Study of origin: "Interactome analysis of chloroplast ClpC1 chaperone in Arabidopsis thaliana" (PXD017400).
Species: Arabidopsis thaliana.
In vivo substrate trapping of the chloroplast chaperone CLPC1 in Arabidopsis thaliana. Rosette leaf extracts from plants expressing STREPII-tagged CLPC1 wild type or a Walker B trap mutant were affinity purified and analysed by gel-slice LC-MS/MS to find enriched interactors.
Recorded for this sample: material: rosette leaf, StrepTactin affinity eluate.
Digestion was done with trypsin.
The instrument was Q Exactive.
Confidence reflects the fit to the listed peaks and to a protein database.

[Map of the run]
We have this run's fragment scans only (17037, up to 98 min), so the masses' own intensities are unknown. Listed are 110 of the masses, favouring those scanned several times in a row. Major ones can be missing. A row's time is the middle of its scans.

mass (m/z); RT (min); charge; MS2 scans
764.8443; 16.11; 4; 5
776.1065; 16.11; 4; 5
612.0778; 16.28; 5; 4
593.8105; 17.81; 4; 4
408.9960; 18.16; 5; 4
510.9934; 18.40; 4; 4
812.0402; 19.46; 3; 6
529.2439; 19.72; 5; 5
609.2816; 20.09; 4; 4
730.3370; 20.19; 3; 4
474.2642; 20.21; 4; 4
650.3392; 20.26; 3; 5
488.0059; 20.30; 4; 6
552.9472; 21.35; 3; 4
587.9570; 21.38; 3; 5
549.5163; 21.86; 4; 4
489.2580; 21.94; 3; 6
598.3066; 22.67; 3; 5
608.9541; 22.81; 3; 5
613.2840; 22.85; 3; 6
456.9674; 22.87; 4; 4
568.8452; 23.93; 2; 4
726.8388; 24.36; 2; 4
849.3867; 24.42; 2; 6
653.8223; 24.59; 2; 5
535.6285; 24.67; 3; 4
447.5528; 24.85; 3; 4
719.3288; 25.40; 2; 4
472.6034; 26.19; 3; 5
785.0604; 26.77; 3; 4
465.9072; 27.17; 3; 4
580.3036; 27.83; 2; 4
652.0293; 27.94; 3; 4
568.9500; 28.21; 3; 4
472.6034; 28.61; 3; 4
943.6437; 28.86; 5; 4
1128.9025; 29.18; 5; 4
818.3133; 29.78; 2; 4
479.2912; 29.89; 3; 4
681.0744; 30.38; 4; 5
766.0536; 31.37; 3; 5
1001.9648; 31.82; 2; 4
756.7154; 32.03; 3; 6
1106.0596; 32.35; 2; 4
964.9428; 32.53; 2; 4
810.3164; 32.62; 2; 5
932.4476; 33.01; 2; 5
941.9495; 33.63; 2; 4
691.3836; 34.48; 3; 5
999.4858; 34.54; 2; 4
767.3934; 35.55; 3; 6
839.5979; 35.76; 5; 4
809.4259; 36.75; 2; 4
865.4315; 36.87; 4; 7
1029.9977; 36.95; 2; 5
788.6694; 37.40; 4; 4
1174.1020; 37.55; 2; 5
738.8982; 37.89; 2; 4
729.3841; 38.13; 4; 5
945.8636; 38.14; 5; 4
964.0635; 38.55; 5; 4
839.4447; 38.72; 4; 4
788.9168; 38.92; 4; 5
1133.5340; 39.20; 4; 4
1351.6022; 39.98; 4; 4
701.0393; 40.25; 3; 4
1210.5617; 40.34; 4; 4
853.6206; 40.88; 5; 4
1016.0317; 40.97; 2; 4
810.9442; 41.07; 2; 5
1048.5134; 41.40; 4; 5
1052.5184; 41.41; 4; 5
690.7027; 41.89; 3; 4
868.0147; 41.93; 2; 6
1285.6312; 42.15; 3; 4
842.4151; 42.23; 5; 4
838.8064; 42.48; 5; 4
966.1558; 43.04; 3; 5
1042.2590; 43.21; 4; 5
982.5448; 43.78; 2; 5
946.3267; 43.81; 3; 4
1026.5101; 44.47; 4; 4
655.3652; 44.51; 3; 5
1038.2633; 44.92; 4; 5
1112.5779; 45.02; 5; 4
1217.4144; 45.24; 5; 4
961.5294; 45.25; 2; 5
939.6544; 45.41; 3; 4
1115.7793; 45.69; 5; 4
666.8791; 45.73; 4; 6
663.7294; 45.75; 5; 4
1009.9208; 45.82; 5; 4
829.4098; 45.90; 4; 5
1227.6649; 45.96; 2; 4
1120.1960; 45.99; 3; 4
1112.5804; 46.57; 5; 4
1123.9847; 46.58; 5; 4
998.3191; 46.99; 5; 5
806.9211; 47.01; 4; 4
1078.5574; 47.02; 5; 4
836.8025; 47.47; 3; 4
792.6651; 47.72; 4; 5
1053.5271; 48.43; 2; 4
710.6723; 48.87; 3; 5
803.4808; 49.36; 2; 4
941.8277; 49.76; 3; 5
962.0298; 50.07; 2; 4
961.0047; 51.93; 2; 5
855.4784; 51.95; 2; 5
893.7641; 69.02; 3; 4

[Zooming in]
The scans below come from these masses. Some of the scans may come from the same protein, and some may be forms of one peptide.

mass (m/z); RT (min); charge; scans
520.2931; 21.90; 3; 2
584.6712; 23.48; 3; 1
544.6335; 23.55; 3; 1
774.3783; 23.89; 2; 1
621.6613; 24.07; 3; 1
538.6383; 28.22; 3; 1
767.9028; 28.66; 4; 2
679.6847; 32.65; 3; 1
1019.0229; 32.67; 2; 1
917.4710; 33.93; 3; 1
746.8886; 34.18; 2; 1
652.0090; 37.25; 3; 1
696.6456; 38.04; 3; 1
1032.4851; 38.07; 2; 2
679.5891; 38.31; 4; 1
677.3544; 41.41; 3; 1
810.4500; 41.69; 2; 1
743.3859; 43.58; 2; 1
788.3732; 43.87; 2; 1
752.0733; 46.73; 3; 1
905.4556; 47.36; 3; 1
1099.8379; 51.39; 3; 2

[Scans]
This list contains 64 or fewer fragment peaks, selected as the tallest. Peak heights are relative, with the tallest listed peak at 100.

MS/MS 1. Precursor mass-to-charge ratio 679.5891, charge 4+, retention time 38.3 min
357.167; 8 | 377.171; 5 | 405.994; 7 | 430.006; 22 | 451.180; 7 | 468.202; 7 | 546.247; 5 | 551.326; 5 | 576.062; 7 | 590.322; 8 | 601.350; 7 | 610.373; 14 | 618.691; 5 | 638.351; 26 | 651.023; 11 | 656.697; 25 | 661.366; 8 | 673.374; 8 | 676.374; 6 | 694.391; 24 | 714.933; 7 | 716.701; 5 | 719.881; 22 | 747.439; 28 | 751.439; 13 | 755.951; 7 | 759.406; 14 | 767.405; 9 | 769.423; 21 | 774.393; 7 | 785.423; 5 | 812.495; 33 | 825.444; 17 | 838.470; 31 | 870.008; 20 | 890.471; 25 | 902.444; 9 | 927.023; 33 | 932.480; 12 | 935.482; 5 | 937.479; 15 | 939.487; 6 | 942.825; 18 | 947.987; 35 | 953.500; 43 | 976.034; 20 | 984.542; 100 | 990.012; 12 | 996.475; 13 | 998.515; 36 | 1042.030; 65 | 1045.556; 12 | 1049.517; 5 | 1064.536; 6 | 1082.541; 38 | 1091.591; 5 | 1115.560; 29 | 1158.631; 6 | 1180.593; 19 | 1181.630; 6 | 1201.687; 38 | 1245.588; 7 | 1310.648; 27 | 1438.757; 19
Matched peaks: {"b4-H2O": 468.20, "y4": 551.33, "y5": 638.35, "y12++": 719.88, "y6": 751.44, "y13++": 769.42, "y7": 838.47, "y15++": 890.47, "y8-H2O": 935.48, "y16-NH3++": 939.49, "y16++": 947.99, "y8": 953.50, "y17-NH3++": 990.01, "y17++": 998.52, "y18++": 1042.03, "y9-H2O": 1064.54, "y9": 1082.54, "y19++": 1115.56, "y11": 1310.65, "y12": 1438.76}
Suggested sequence: ENLEFSTDELVKEVEN[+0.9840]SISEFKK (confidence 99%)

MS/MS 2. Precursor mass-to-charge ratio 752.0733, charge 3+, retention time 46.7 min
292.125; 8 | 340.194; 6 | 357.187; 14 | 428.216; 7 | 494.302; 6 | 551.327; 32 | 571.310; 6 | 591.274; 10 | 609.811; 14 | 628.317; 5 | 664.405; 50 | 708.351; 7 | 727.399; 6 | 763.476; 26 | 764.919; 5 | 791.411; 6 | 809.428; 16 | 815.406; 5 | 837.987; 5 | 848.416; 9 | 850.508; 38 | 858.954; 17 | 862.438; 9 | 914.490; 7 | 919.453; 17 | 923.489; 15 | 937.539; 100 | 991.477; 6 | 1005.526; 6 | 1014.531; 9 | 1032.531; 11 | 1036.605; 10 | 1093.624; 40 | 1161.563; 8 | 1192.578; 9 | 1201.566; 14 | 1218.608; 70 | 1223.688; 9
Matched peaks: {"b4": 428.22, "y4": 494.30, "y5": 551.33, "b5": 591.27, "b11++": 609.81, "y6": 664.41, "y7": 763.48, "b7": 848.42, "y8": 850.51, "b8": 919.45, "y9": 937.54, "y19-NH3++": 1005.53, "b9-H2O": 1014.53, "b9": 1032.53, "y10": 1036.61, "y11": 1093.62, "b10": 1161.56, "b11-NH3": 1201.57, "b11": 1218.61}
Suggested sequence: NLEAYKEALEGVSSVIGYAIK (confidence 99%)

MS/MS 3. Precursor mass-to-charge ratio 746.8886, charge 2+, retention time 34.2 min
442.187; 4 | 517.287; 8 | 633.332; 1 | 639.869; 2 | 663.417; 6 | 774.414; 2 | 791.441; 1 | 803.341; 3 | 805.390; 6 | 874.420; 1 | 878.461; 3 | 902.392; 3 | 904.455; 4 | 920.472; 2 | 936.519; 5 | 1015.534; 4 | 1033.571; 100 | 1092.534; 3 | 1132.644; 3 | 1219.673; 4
Matched peaks: {"y9++": 517.29, "y5": 663.42, "y8": 936.52, "y9": 1033.57, "y10": 1132.64, "y11": 1219.67}
Suggested sequence: DASSVPGTDIVLYR (confidence 50%) or DSASVPGTDIVLYR (confidence 40%)

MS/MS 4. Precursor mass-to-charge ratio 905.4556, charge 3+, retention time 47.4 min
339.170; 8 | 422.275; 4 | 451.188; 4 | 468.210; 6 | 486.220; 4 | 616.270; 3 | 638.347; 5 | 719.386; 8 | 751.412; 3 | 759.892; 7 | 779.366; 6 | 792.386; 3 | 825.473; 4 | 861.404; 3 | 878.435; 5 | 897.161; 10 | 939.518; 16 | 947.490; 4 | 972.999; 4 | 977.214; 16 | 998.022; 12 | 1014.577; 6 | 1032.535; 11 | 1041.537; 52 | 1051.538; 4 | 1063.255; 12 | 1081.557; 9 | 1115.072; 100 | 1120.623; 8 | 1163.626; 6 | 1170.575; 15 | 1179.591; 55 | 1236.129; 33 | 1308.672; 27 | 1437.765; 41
Compared with scan 1, this peptide measures about 0.98 Da lighter. The peaks in common include that scan's y5. Shifted by that mass, divided by the ion's charge: that scan's y9 to 1081.56, y12 to 1437.77, y12++ to 719.39, y16++ to 947.49, y17++ to 998.02.
Matched peaks: {"b3-H2O": 339.17, "y3": 422.28, "b4-H2O": 468.21, "b4": 486.22, "b5-NH3": 616.27, "y5": 638.35, "y12++": 719.39, "y16++": 947.49, "y17++": 998.02, "y18-H2O++": 1032.54, "y18++": 1041.54, "y9": 1081.56, "y19++": 1115.07, "y20-H2O++": 1170.58, "y20++": 1179.59, "y21++": 1236.13, "y12": 1437.77}
Suggested sequence: ENLEFSTDELVKEVENSISEFKK (confidence 99%)

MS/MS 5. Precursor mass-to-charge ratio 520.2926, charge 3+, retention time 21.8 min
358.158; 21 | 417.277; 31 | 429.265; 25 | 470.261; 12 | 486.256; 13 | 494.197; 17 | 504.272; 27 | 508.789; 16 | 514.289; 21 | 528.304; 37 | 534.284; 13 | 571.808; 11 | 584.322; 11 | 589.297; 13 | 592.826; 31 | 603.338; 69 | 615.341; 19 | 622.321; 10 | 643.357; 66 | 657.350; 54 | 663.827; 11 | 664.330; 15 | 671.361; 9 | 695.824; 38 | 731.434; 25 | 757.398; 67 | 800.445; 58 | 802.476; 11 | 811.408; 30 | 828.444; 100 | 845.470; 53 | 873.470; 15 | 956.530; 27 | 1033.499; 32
Matched peaks: {"b8-NH3++": 470.26, "y4-H2O": 486.26, "y4": 504.27, "precursor-H2O+++": 514.29, "b9++": 528.30, "y10++": 571.81, "b10-NH3++": 584.32, "b10++": 592.83, "y5": 603.34, "b5": 643.36, "b11++": 657.35, "y6": 731.43, "b6": 757.40, "a7": 800.45, "y7": 802.48, "b7-NH3": 811.41, "b7": 828.44, "b8": 956.53}
Suggested sequence: FRLPENAKVEEVK (confidence 99%)

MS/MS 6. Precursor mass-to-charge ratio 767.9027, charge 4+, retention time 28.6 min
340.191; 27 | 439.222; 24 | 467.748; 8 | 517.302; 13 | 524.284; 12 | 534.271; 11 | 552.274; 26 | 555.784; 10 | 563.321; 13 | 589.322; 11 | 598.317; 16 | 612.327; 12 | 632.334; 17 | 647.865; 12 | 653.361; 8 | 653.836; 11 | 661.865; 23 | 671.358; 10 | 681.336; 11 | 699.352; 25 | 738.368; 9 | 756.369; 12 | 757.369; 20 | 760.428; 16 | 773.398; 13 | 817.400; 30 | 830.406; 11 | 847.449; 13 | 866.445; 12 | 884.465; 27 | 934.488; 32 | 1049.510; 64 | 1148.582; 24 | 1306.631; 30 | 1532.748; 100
Matched peaks: {"int. PEI": 340.19, "y8++": 467.75, "y4": 517.30, "a5": 524.28, "b5-H2O": 534.27, "b5": 552.27, "b10++": 555.78, "b11++": 612.33, "y5": 632.33, "y12++": 653.84, "b12++": 661.87, "a6": 671.36, "b6-H2O": 681.34, "b6": 699.35, "b7-H2O": 738.37, "b7": 756.37, "y6": 760.43, "y15++": 817.40, "y7": 847.45, "b8-H2O": 866.45, "b8": 884.47, "y8": 934.49, "y9": 1049.51, "y10": 1148.58, "y12": 1306.63, "y14": 1532.75}
Suggested sequence: HTEALFGKPEIVITPEGTVDSSKDEQIK (confidence 99%)

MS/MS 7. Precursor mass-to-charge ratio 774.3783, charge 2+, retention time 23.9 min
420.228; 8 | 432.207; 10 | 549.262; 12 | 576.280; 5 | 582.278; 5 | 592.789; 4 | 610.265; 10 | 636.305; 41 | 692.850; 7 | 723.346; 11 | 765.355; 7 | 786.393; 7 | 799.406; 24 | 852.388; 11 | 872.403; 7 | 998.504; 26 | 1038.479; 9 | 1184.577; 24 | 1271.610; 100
Matched peaks: {"y3": 420.23, "y4": 549.26, "y10++": 592.79, "y11++": 636.31, "y12++": 692.85, "y6": 799.41, "y8": 998.50, "y10": 1184.58, "y11": 1271.61}
Suggested sequence: YLSGEAQHIEWSK (confidence 99%)

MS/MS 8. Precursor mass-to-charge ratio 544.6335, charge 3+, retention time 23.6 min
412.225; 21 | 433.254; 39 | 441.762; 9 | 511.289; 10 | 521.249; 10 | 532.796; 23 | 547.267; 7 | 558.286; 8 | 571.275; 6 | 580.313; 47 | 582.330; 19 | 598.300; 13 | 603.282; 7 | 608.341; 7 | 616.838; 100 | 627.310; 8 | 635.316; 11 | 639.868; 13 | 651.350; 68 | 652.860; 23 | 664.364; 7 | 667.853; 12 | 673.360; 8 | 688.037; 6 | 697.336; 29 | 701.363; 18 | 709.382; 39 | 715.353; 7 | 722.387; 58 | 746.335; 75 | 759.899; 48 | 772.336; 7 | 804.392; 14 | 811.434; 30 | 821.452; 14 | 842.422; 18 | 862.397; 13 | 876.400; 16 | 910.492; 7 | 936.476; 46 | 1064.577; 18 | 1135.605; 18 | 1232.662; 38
Matched peaks: {"int. PAKDV": 511.29, "y10++": 532.80, "y5": 580.31, "int. PAKDVA": 582.33, "y12++": 616.84, "y6": 651.35, "y14++": 709.38, "y7": 722.39, "y15++": 759.90, "b8": 811.43, "y8": 821.45, "b9": 910.49, "y9": 936.48, "y10": 1064.58, "y11": 1135.61, "y12": 1232.66}
Suggested sequence: LTNAPAKDVAAFTNAK (confidence 99%)

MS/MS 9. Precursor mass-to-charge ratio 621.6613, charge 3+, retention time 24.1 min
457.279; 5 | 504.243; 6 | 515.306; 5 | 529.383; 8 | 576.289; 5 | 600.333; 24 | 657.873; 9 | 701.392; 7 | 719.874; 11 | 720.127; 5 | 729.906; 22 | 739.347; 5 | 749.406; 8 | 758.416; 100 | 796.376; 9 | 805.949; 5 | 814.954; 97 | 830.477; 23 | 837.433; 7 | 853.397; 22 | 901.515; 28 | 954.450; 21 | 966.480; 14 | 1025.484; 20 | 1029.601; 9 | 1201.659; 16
Matched peaks: {"y9++": 515.31, "y4": 529.38, "precursor-CH4SO+++": 600.33, "y12++": 657.87, "y13++": 701.39, "y14++": 729.91, "y15-H2O++": 749.41, "y15++": 758.42, "y16-H2O++": 805.95, "y16++": 814.95, "y7": 830.48, "y8": 901.52, "y9": 1029.60, "y11": 1201.66}
Suggested sequence: SM[+15.9949]IGGSLGDKAGEDLKLR (confidence 99%)
Probable co-eluting peptide: AFATGGYAAMQR, 2+, precursor 622.30. Ions: b8 739.35, y7 796.38, y8 853.40, y9 954.45, y10 1025.48

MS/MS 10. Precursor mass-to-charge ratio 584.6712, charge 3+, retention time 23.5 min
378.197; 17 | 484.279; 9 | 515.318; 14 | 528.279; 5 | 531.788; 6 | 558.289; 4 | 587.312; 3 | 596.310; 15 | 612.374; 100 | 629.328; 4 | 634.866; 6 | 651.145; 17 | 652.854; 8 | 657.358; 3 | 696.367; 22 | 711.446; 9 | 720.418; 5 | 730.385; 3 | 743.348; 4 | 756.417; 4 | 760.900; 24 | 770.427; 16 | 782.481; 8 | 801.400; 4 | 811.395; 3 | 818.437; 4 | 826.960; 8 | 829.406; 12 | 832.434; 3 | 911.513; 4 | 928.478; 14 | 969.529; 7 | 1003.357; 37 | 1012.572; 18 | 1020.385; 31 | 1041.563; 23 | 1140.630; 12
Matched peaks: {"b5": 484.28, "y5": 515.32, "b6": 612.37, "y12++": 634.87, "y7": 711.45, "y15++": 770.43, "y8": 782.48, "y16++": 826.96, "y9": 911.51, "y10": 1012.57, "b10": 1041.56, "b11": 1140.63}
Suggested sequence: VLGDVKQTEAVPPIASK (confidence 99%)

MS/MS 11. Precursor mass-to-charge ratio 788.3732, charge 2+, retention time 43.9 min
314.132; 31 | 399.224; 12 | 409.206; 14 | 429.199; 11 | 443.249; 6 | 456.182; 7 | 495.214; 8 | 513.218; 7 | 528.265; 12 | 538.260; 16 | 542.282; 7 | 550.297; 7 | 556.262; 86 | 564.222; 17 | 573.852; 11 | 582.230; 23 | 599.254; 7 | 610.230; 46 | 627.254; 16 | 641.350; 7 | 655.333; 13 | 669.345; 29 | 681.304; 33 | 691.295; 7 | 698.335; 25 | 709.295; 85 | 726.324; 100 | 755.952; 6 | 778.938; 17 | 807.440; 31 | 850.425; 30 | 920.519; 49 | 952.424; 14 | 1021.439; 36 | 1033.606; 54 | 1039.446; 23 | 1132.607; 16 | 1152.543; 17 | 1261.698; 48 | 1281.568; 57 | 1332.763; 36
Matched peaks: {"int. SIEI": 443.25, "int. PESIE": 556.26, "b6-NH3": 610.23, "b6": 627.25, "int. PESIEI": 669.35, "b7-NH3": 709.30, "b7": 726.32, "y7": 850.43, "b9": 952.42, "b10-H2O": 1021.44, "b10": 1039.45, "b11": 1152.54, "b12": 1281.57}
Suggested sequence: NGPDGWVPESIEIY (confidence 90%)

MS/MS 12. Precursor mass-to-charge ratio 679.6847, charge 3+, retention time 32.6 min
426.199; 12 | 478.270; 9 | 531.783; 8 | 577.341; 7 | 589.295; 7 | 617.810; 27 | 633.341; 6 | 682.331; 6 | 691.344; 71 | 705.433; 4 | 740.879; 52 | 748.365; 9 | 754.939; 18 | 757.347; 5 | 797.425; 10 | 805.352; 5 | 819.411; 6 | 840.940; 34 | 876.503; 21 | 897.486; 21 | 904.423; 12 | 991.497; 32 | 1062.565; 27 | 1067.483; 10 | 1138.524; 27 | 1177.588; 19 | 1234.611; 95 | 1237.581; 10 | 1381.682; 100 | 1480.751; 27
Matched peaks: {"b4-H2O": 426.20, "y4": 478.27, "y10++": 531.78, "y5": 577.34, "y11++": 589.30, "y12++": 617.81, "y13-H2O++": 682.33, "y13++": 691.34, "y6": 705.43, "y14++": 740.88, "y15++": 797.43, "y16++": 840.94, "y8": 876.50, "y17++": 897.49, "y10": 1062.57, "y11": 1177.59, "y12": 1234.61, "y13": 1381.68, "y14": 1480.75}
Suggested sequence: DQISIVFGDADGNKVYAPK (confidence 99%)

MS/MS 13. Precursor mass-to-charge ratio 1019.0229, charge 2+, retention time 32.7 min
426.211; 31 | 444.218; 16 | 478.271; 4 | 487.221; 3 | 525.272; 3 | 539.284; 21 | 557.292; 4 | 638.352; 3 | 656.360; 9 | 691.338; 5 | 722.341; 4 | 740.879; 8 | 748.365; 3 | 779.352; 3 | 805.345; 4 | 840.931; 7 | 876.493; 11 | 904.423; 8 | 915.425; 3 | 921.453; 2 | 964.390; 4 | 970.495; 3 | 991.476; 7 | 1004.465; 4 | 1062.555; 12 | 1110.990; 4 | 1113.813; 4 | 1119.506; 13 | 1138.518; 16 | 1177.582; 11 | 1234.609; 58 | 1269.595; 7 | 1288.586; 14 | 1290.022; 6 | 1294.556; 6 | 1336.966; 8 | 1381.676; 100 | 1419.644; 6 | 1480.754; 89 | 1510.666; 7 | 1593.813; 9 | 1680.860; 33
The same neutral mass as scan 12, at another charge and at about the same time. The peaks in common include that scan's y10, y11, y12, y13, y13++, y14, y14++ and y16++.
Matched peaks: {"y4": 478.27, "b5-H2O": 539.28, "b5": 557.29, "b6-H2O": 638.35, "b6": 656.36, "y13++": 691.34, "b14-NH3++": 722.34, "y14++": 740.88, "y16++": 840.93, "y8": 876.49, "y10": 1062.56, "y11": 1177.58, "y12": 1234.61, "y13": 1381.68, "y14": 1480.75, "y15": 1593.81, "y16": 1680.86}
Suggested sequence: DQISIVFGDADGNKVYAPK (confidence 99%)

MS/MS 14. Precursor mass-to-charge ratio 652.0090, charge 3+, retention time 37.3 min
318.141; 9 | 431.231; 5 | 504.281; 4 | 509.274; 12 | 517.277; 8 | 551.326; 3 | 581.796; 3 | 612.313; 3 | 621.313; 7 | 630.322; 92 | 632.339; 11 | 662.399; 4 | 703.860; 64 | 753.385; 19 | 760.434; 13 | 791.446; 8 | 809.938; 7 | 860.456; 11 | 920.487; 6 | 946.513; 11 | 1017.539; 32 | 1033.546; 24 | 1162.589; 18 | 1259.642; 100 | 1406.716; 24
Matched peaks: {"b4-H2O": 431.23, "y4": 504.28, "y8++": 517.28, "y9++": 581.80, "y10-H2O++": 621.31, "y10++": 630.32, "y5": 632.34, "y11++": 703.86, "y6": 760.43, "y13++": 809.94, "y14++": 860.46, "y7": 946.51, "y8": 1033.55, "y9": 1162.59, "y10": 1259.64, "y11": 1406.72}
Suggested sequence: SFTLVFPESWKQESLR (confidence 99%)

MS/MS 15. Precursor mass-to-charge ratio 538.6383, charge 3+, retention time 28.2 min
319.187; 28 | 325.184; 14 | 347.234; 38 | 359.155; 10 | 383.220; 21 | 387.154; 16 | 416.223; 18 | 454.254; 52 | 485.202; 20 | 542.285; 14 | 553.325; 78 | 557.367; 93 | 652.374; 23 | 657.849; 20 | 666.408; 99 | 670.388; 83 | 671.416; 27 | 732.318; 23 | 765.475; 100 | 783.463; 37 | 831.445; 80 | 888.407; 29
Matched peaks: {"y3": 347.23, "y7++": 416.22, "y5": 557.37, "b6-H2O": 652.37, "b6": 670.39, "y6": 671.42, "b7": 783.46, "y7": 831.45}
Suggested sequence: LKELEGIC[+57.0215]NPIISK (confidence 90%)

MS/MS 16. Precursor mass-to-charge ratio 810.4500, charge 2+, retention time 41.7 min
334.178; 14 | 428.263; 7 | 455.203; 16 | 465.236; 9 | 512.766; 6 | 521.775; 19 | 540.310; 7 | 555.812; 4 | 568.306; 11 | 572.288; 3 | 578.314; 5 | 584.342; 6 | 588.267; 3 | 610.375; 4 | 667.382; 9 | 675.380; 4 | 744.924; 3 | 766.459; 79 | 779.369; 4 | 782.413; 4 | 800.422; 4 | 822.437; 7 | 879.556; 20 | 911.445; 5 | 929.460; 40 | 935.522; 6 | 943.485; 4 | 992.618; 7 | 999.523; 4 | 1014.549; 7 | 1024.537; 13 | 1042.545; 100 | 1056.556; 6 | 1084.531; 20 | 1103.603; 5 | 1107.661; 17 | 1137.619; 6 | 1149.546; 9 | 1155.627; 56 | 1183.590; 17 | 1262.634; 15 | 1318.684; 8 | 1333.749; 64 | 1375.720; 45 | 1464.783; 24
Matched peaks: {"int. IYG": 334.18, "b9++": 465.24, "b10-H2O++": 512.77, "b10++": 521.78, "b11++": 578.31, "b6": 584.34, "b8-H2O": 782.41, "b8": 800.42, "b9-H2O": 911.45, "b9": 929.46, "a10": 1014.55, "b10-H2O": 1024.54, "b10": 1042.55, "b11-H2O": 1137.62, "b11": 1155.63, "b12": 1318.68, "b13": 1375.72}
Suggested sequence: VGGKLEDTELIYGIL (confidence 99%)

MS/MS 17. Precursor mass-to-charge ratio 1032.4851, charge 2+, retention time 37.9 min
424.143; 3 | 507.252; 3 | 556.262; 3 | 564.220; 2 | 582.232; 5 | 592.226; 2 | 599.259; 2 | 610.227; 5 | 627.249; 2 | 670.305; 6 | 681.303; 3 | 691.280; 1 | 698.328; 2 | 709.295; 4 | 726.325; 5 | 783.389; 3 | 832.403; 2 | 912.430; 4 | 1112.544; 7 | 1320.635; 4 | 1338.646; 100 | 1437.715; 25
Against scan 11, the neutral mass is about 488.22 Da heavier. Shared peaks include scan 11's b6 and b7. Shifted by that mass: that scan's y7 to 1338.65 (y12 here).
Matched peaks: {"b5-NH3": 424.14, "int. PESIE": 556.26, "a6": 599.26, "b6-NH3": 610.23, "b6": 627.25, "y6": 670.31, "a7": 698.33, "b7-NH3": 709.30, "b7": 726.33, "y7": 783.39, "y15-NH3++": 832.40, "y8": 912.43, "y10": 1112.54, "y12-H2O": 1320.64, "y12": 1338.65, "y13": 1437.72}
Suggested sequence: NGPDGWVPESIEIYSEGSK (confidence 90%)

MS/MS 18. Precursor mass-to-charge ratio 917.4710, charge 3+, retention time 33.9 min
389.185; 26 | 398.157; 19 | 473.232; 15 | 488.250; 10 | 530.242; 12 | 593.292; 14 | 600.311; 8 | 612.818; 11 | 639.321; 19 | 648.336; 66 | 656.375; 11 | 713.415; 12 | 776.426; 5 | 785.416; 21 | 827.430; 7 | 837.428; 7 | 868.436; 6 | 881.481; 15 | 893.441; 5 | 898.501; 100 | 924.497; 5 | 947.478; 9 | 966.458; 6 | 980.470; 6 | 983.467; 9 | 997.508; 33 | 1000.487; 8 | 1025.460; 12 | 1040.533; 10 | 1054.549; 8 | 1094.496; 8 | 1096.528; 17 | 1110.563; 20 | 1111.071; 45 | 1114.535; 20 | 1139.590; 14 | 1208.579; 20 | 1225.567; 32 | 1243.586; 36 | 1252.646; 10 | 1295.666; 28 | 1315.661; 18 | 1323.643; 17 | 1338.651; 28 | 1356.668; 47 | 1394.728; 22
Matched peaks: {"y4": 473.23, "y5": 530.24, "b12++": 612.82, "b13-H2O++": 639.32, "b13++": 648.34, "b7": 656.38, "b8": 785.42, "b9-NH3": 881.48, "b9": 898.50, "y9-NH3": 983.47, "b19++": 997.51, "y9": 1000.49, "y10-H2O": 1096.53, "b11": 1110.56, "b21++": 1111.07, "y10": 1114.54, "b22++": 1139.59, "y11-H2O": 1225.57, "y11": 1243.59, "b24++": 1252.65, "b13": 1295.67, "y12-H2O": 1338.65, "y12": 1356.67, "b14": 1394.73}
Suggested sequence: ANAGTKLEIPDNAVLENKDINGPEDL (confidence 99%)

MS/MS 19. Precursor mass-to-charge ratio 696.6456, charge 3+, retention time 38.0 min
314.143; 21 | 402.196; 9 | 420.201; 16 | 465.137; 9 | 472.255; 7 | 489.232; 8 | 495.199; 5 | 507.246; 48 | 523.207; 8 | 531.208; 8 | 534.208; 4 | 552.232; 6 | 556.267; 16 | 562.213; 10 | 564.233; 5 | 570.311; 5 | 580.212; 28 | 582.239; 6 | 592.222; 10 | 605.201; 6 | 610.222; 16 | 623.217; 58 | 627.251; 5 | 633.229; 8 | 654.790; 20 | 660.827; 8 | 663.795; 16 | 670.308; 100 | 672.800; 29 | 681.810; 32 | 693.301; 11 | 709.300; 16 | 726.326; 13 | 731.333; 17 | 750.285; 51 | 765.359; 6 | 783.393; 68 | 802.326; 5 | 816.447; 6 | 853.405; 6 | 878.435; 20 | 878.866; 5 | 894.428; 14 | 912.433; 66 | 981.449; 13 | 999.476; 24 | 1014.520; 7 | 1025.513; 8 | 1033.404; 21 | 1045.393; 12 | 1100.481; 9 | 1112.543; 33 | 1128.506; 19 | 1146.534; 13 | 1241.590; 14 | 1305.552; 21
Against scan 17, this peptide measures about 23.96 Da heavier. Shared peaks include that scan's b6, b7, y6, y7, y8 and y10.
Matched peaks: {"y4-H2O": 402.20, "y4": 420.20, "y5-H2O": 489.23, "y5": 507.25, "b6-NH3": 610.22, "b6": 627.25, "y6": 670.31, "y12-H2O++": 672.80, "y12++": 681.81, "int. PE[+23.9581]SIEI": 693.30, "b7-NH3": 709.30, "b7": 726.33, "y13++": 731.33, "y7": 783.39, "y8-H2O": 894.43, "y8": 912.43, "y9": 1025.51, "b10-H2O": 1045.39, "y10": 1112.54, "b12": 1305.55}
Suggested sequence: NGPDGWVPESIEIYSEGSK with an aluminium ion in place of three protons (+23.958 Da) (unlocalised) (confidence 90%)

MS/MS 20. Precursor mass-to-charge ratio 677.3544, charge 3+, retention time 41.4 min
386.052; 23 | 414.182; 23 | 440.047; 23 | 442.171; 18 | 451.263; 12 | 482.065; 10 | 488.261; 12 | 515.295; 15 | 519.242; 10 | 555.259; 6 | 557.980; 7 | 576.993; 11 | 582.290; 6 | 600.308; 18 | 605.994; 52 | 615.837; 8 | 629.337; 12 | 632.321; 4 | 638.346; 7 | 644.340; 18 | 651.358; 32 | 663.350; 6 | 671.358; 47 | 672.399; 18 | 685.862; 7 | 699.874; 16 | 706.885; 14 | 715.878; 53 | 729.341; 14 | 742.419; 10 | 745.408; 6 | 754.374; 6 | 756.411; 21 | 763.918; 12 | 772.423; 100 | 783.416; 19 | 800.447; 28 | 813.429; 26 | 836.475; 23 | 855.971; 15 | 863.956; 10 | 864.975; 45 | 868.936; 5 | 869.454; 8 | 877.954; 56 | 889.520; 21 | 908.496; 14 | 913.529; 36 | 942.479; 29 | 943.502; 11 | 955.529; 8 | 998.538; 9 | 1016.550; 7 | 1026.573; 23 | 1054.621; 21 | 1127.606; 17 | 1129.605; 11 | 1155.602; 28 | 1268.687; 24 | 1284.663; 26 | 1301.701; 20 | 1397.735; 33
Matched peaks: {"y7++": 451.26, "y4": 519.24, "y15+++": 576.99, "b6-H2O": 582.29, "b6": 600.31, "y10++": 615.84, "y5": 632.32, "y17+++": 644.34, "y11++": 651.36, "precursor-H2O+++": 671.36, "b13++": 699.87, "y12-H2O++": 706.89, "y12++": 715.88, "b7": 729.34, "y6": 745.41, "b14++": 756.41, "y13-NH3++": 763.92, "y13++": 772.42, "b15++": 813.43, "y14++": 836.48, "y15-H2O++": 855.97, "y15++": 864.98, "b16-H2O++": 868.94, "b16-NH3++": 869.45, "b16++": 877.95, "y16++": 908.50, "b17++": 942.48, "y8-H2O": 998.54, "y8": 1016.55, "y9": 1129.61, "y11-NH3": 1284.66, "y11": 1301.70}
Suggested sequence: [+42.0106]-GDSGKLEATIDRLLNEEK (confidence 99%)
Probable co-eluting peptide: TFLAGEENLLSNLNPAATR, 3+, precursor 677.69. Ions: y5 515.30, y6 629.34, y7 742.42, y9 943.50

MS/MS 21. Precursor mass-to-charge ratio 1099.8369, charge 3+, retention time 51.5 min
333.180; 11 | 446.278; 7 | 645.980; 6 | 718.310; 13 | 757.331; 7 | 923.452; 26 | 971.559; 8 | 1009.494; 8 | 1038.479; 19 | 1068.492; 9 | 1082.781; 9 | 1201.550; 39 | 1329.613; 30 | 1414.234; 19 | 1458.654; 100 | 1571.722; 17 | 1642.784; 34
Matched peaks: {"y4": 446.28, "b7": 718.31, "y8": 923.45, "y9": 1038.48, "y10": 1201.55, "y11": 1329.61, "y12": 1458.65, "y13": 1571.72, "y14": 1642.78}
Suggested sequence: TSPM[+15.9949]EGVAFTVDDFAAAIEQYDFNSEIGTR (confidence 90%)

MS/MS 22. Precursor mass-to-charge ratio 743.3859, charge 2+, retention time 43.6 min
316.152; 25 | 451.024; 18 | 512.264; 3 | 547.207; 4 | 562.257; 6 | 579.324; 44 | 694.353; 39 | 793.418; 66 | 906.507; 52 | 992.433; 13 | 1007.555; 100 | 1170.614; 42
Matched peaks: {"b3": 316.15, "b5-H2O": 562.26, "y5": 579.32, "y6": 694.35, "y7": 793.42, "y8": 906.51, "y9": 1007.56, "y10": 1170.61}
Suggested sequence: SDLYTLVDGFVTR (confidence 99%)

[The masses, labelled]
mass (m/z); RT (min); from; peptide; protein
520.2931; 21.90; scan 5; FRLPENAKVEEVK; HSP17.4A
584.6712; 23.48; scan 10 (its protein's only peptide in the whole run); VLGDVKQTEAVPPIASK; At1g09640 (rests on one peptide)
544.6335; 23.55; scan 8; LTNAPAKDVAAFTNAK; HSP17.4A
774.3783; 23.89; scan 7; YLSGEAQHIEWSK; UGP1 (or a close relative)
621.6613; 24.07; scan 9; SM[+15.9949]IGGSLGDKAGEDLKLR; RPN5A
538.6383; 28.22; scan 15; LKELEGIC[+57.0215]NPIISK; HSP70-5
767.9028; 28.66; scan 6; HTEALFGKPEIVITPEGTVDSSKDEQIK; At3g17800
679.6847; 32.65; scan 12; DQISIVFGDADGNKVYAPK; ATS3
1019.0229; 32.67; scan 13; DQISIVFGDADGNKVYAPK; ATS3
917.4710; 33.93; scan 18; ANAGTKLEIPDNAVLENKDINGPEDL; UGP1
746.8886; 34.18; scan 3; DASSVPGTDIVLYR (uncertain); -
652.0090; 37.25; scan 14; SFTLVFPESWKQESLR; TIG
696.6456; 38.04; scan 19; NGPDGWVPESIEIYSEGSK + an aluminium ion in place of three protons (+23.958 Da) (site open); ATS3
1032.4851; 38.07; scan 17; NGPDGWVPESIEIYSEGSK; ATS3
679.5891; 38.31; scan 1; ENLEFSTDELVKEVEN[+0.9840]SISEFKK; TIG
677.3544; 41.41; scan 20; [+42.0106]-GDSGKLEATIDRLLNEEK; RPN5A
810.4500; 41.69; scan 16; VGGKLEDTELIYGIL; CCT5
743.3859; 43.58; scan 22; SDLYTLVDGFVTR; UGP1 (or a close relative)
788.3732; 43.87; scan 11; NGPDGWVPESIEIY; ATS3
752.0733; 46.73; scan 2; NLEAYKEALEGVSSVIGYAIK; LYSA1
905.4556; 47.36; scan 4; ENLEFSTDELVKEVENSISEFKK; TIG
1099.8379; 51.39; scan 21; TSPM[+15.9949]EGVAFTVDDFAAAIEQYDFNSEIGTR; RPS1

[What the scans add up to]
- Scans 1, 4 and 14: 2 peptides of Trigger factor-like protein TIG, Chloroplastic (TIG, Q8S9L5). These scans cover residues 329-344 and 487-509 of its 547 residues.
- Scans 5 and 8: 2 peptides of 17.4 kDa class I heat shock protein (HSP17.4A, P19036). These scans cover residues 35-50 and 115-127 of its 156 residues.
- Scans 7, 18 and 22: 3 peptides of UTP--glucose-1-phosphate uridylyltransferase 1 (UGP1, P57751). These scans cover residues 37-49, 371-383 and 445-470 of its 470 residues. 2 of the peptides could also come from a close relative.
- Scans 9 and 20: 2 peptides of 26S proteasome non-ATPase regulatory subunit 12 homolog A (RPN5A, Q9FIB6). These scans cover residues 2-19 and 323-340 of its 442 residues.
- Scans 11, 12, 13, 17 and 19: 3 peptides of Embryo-specific protein ATS3 (ATS3, Q9LYP6). These scans cover residues 52-70 and 108-126 of its 213 residues.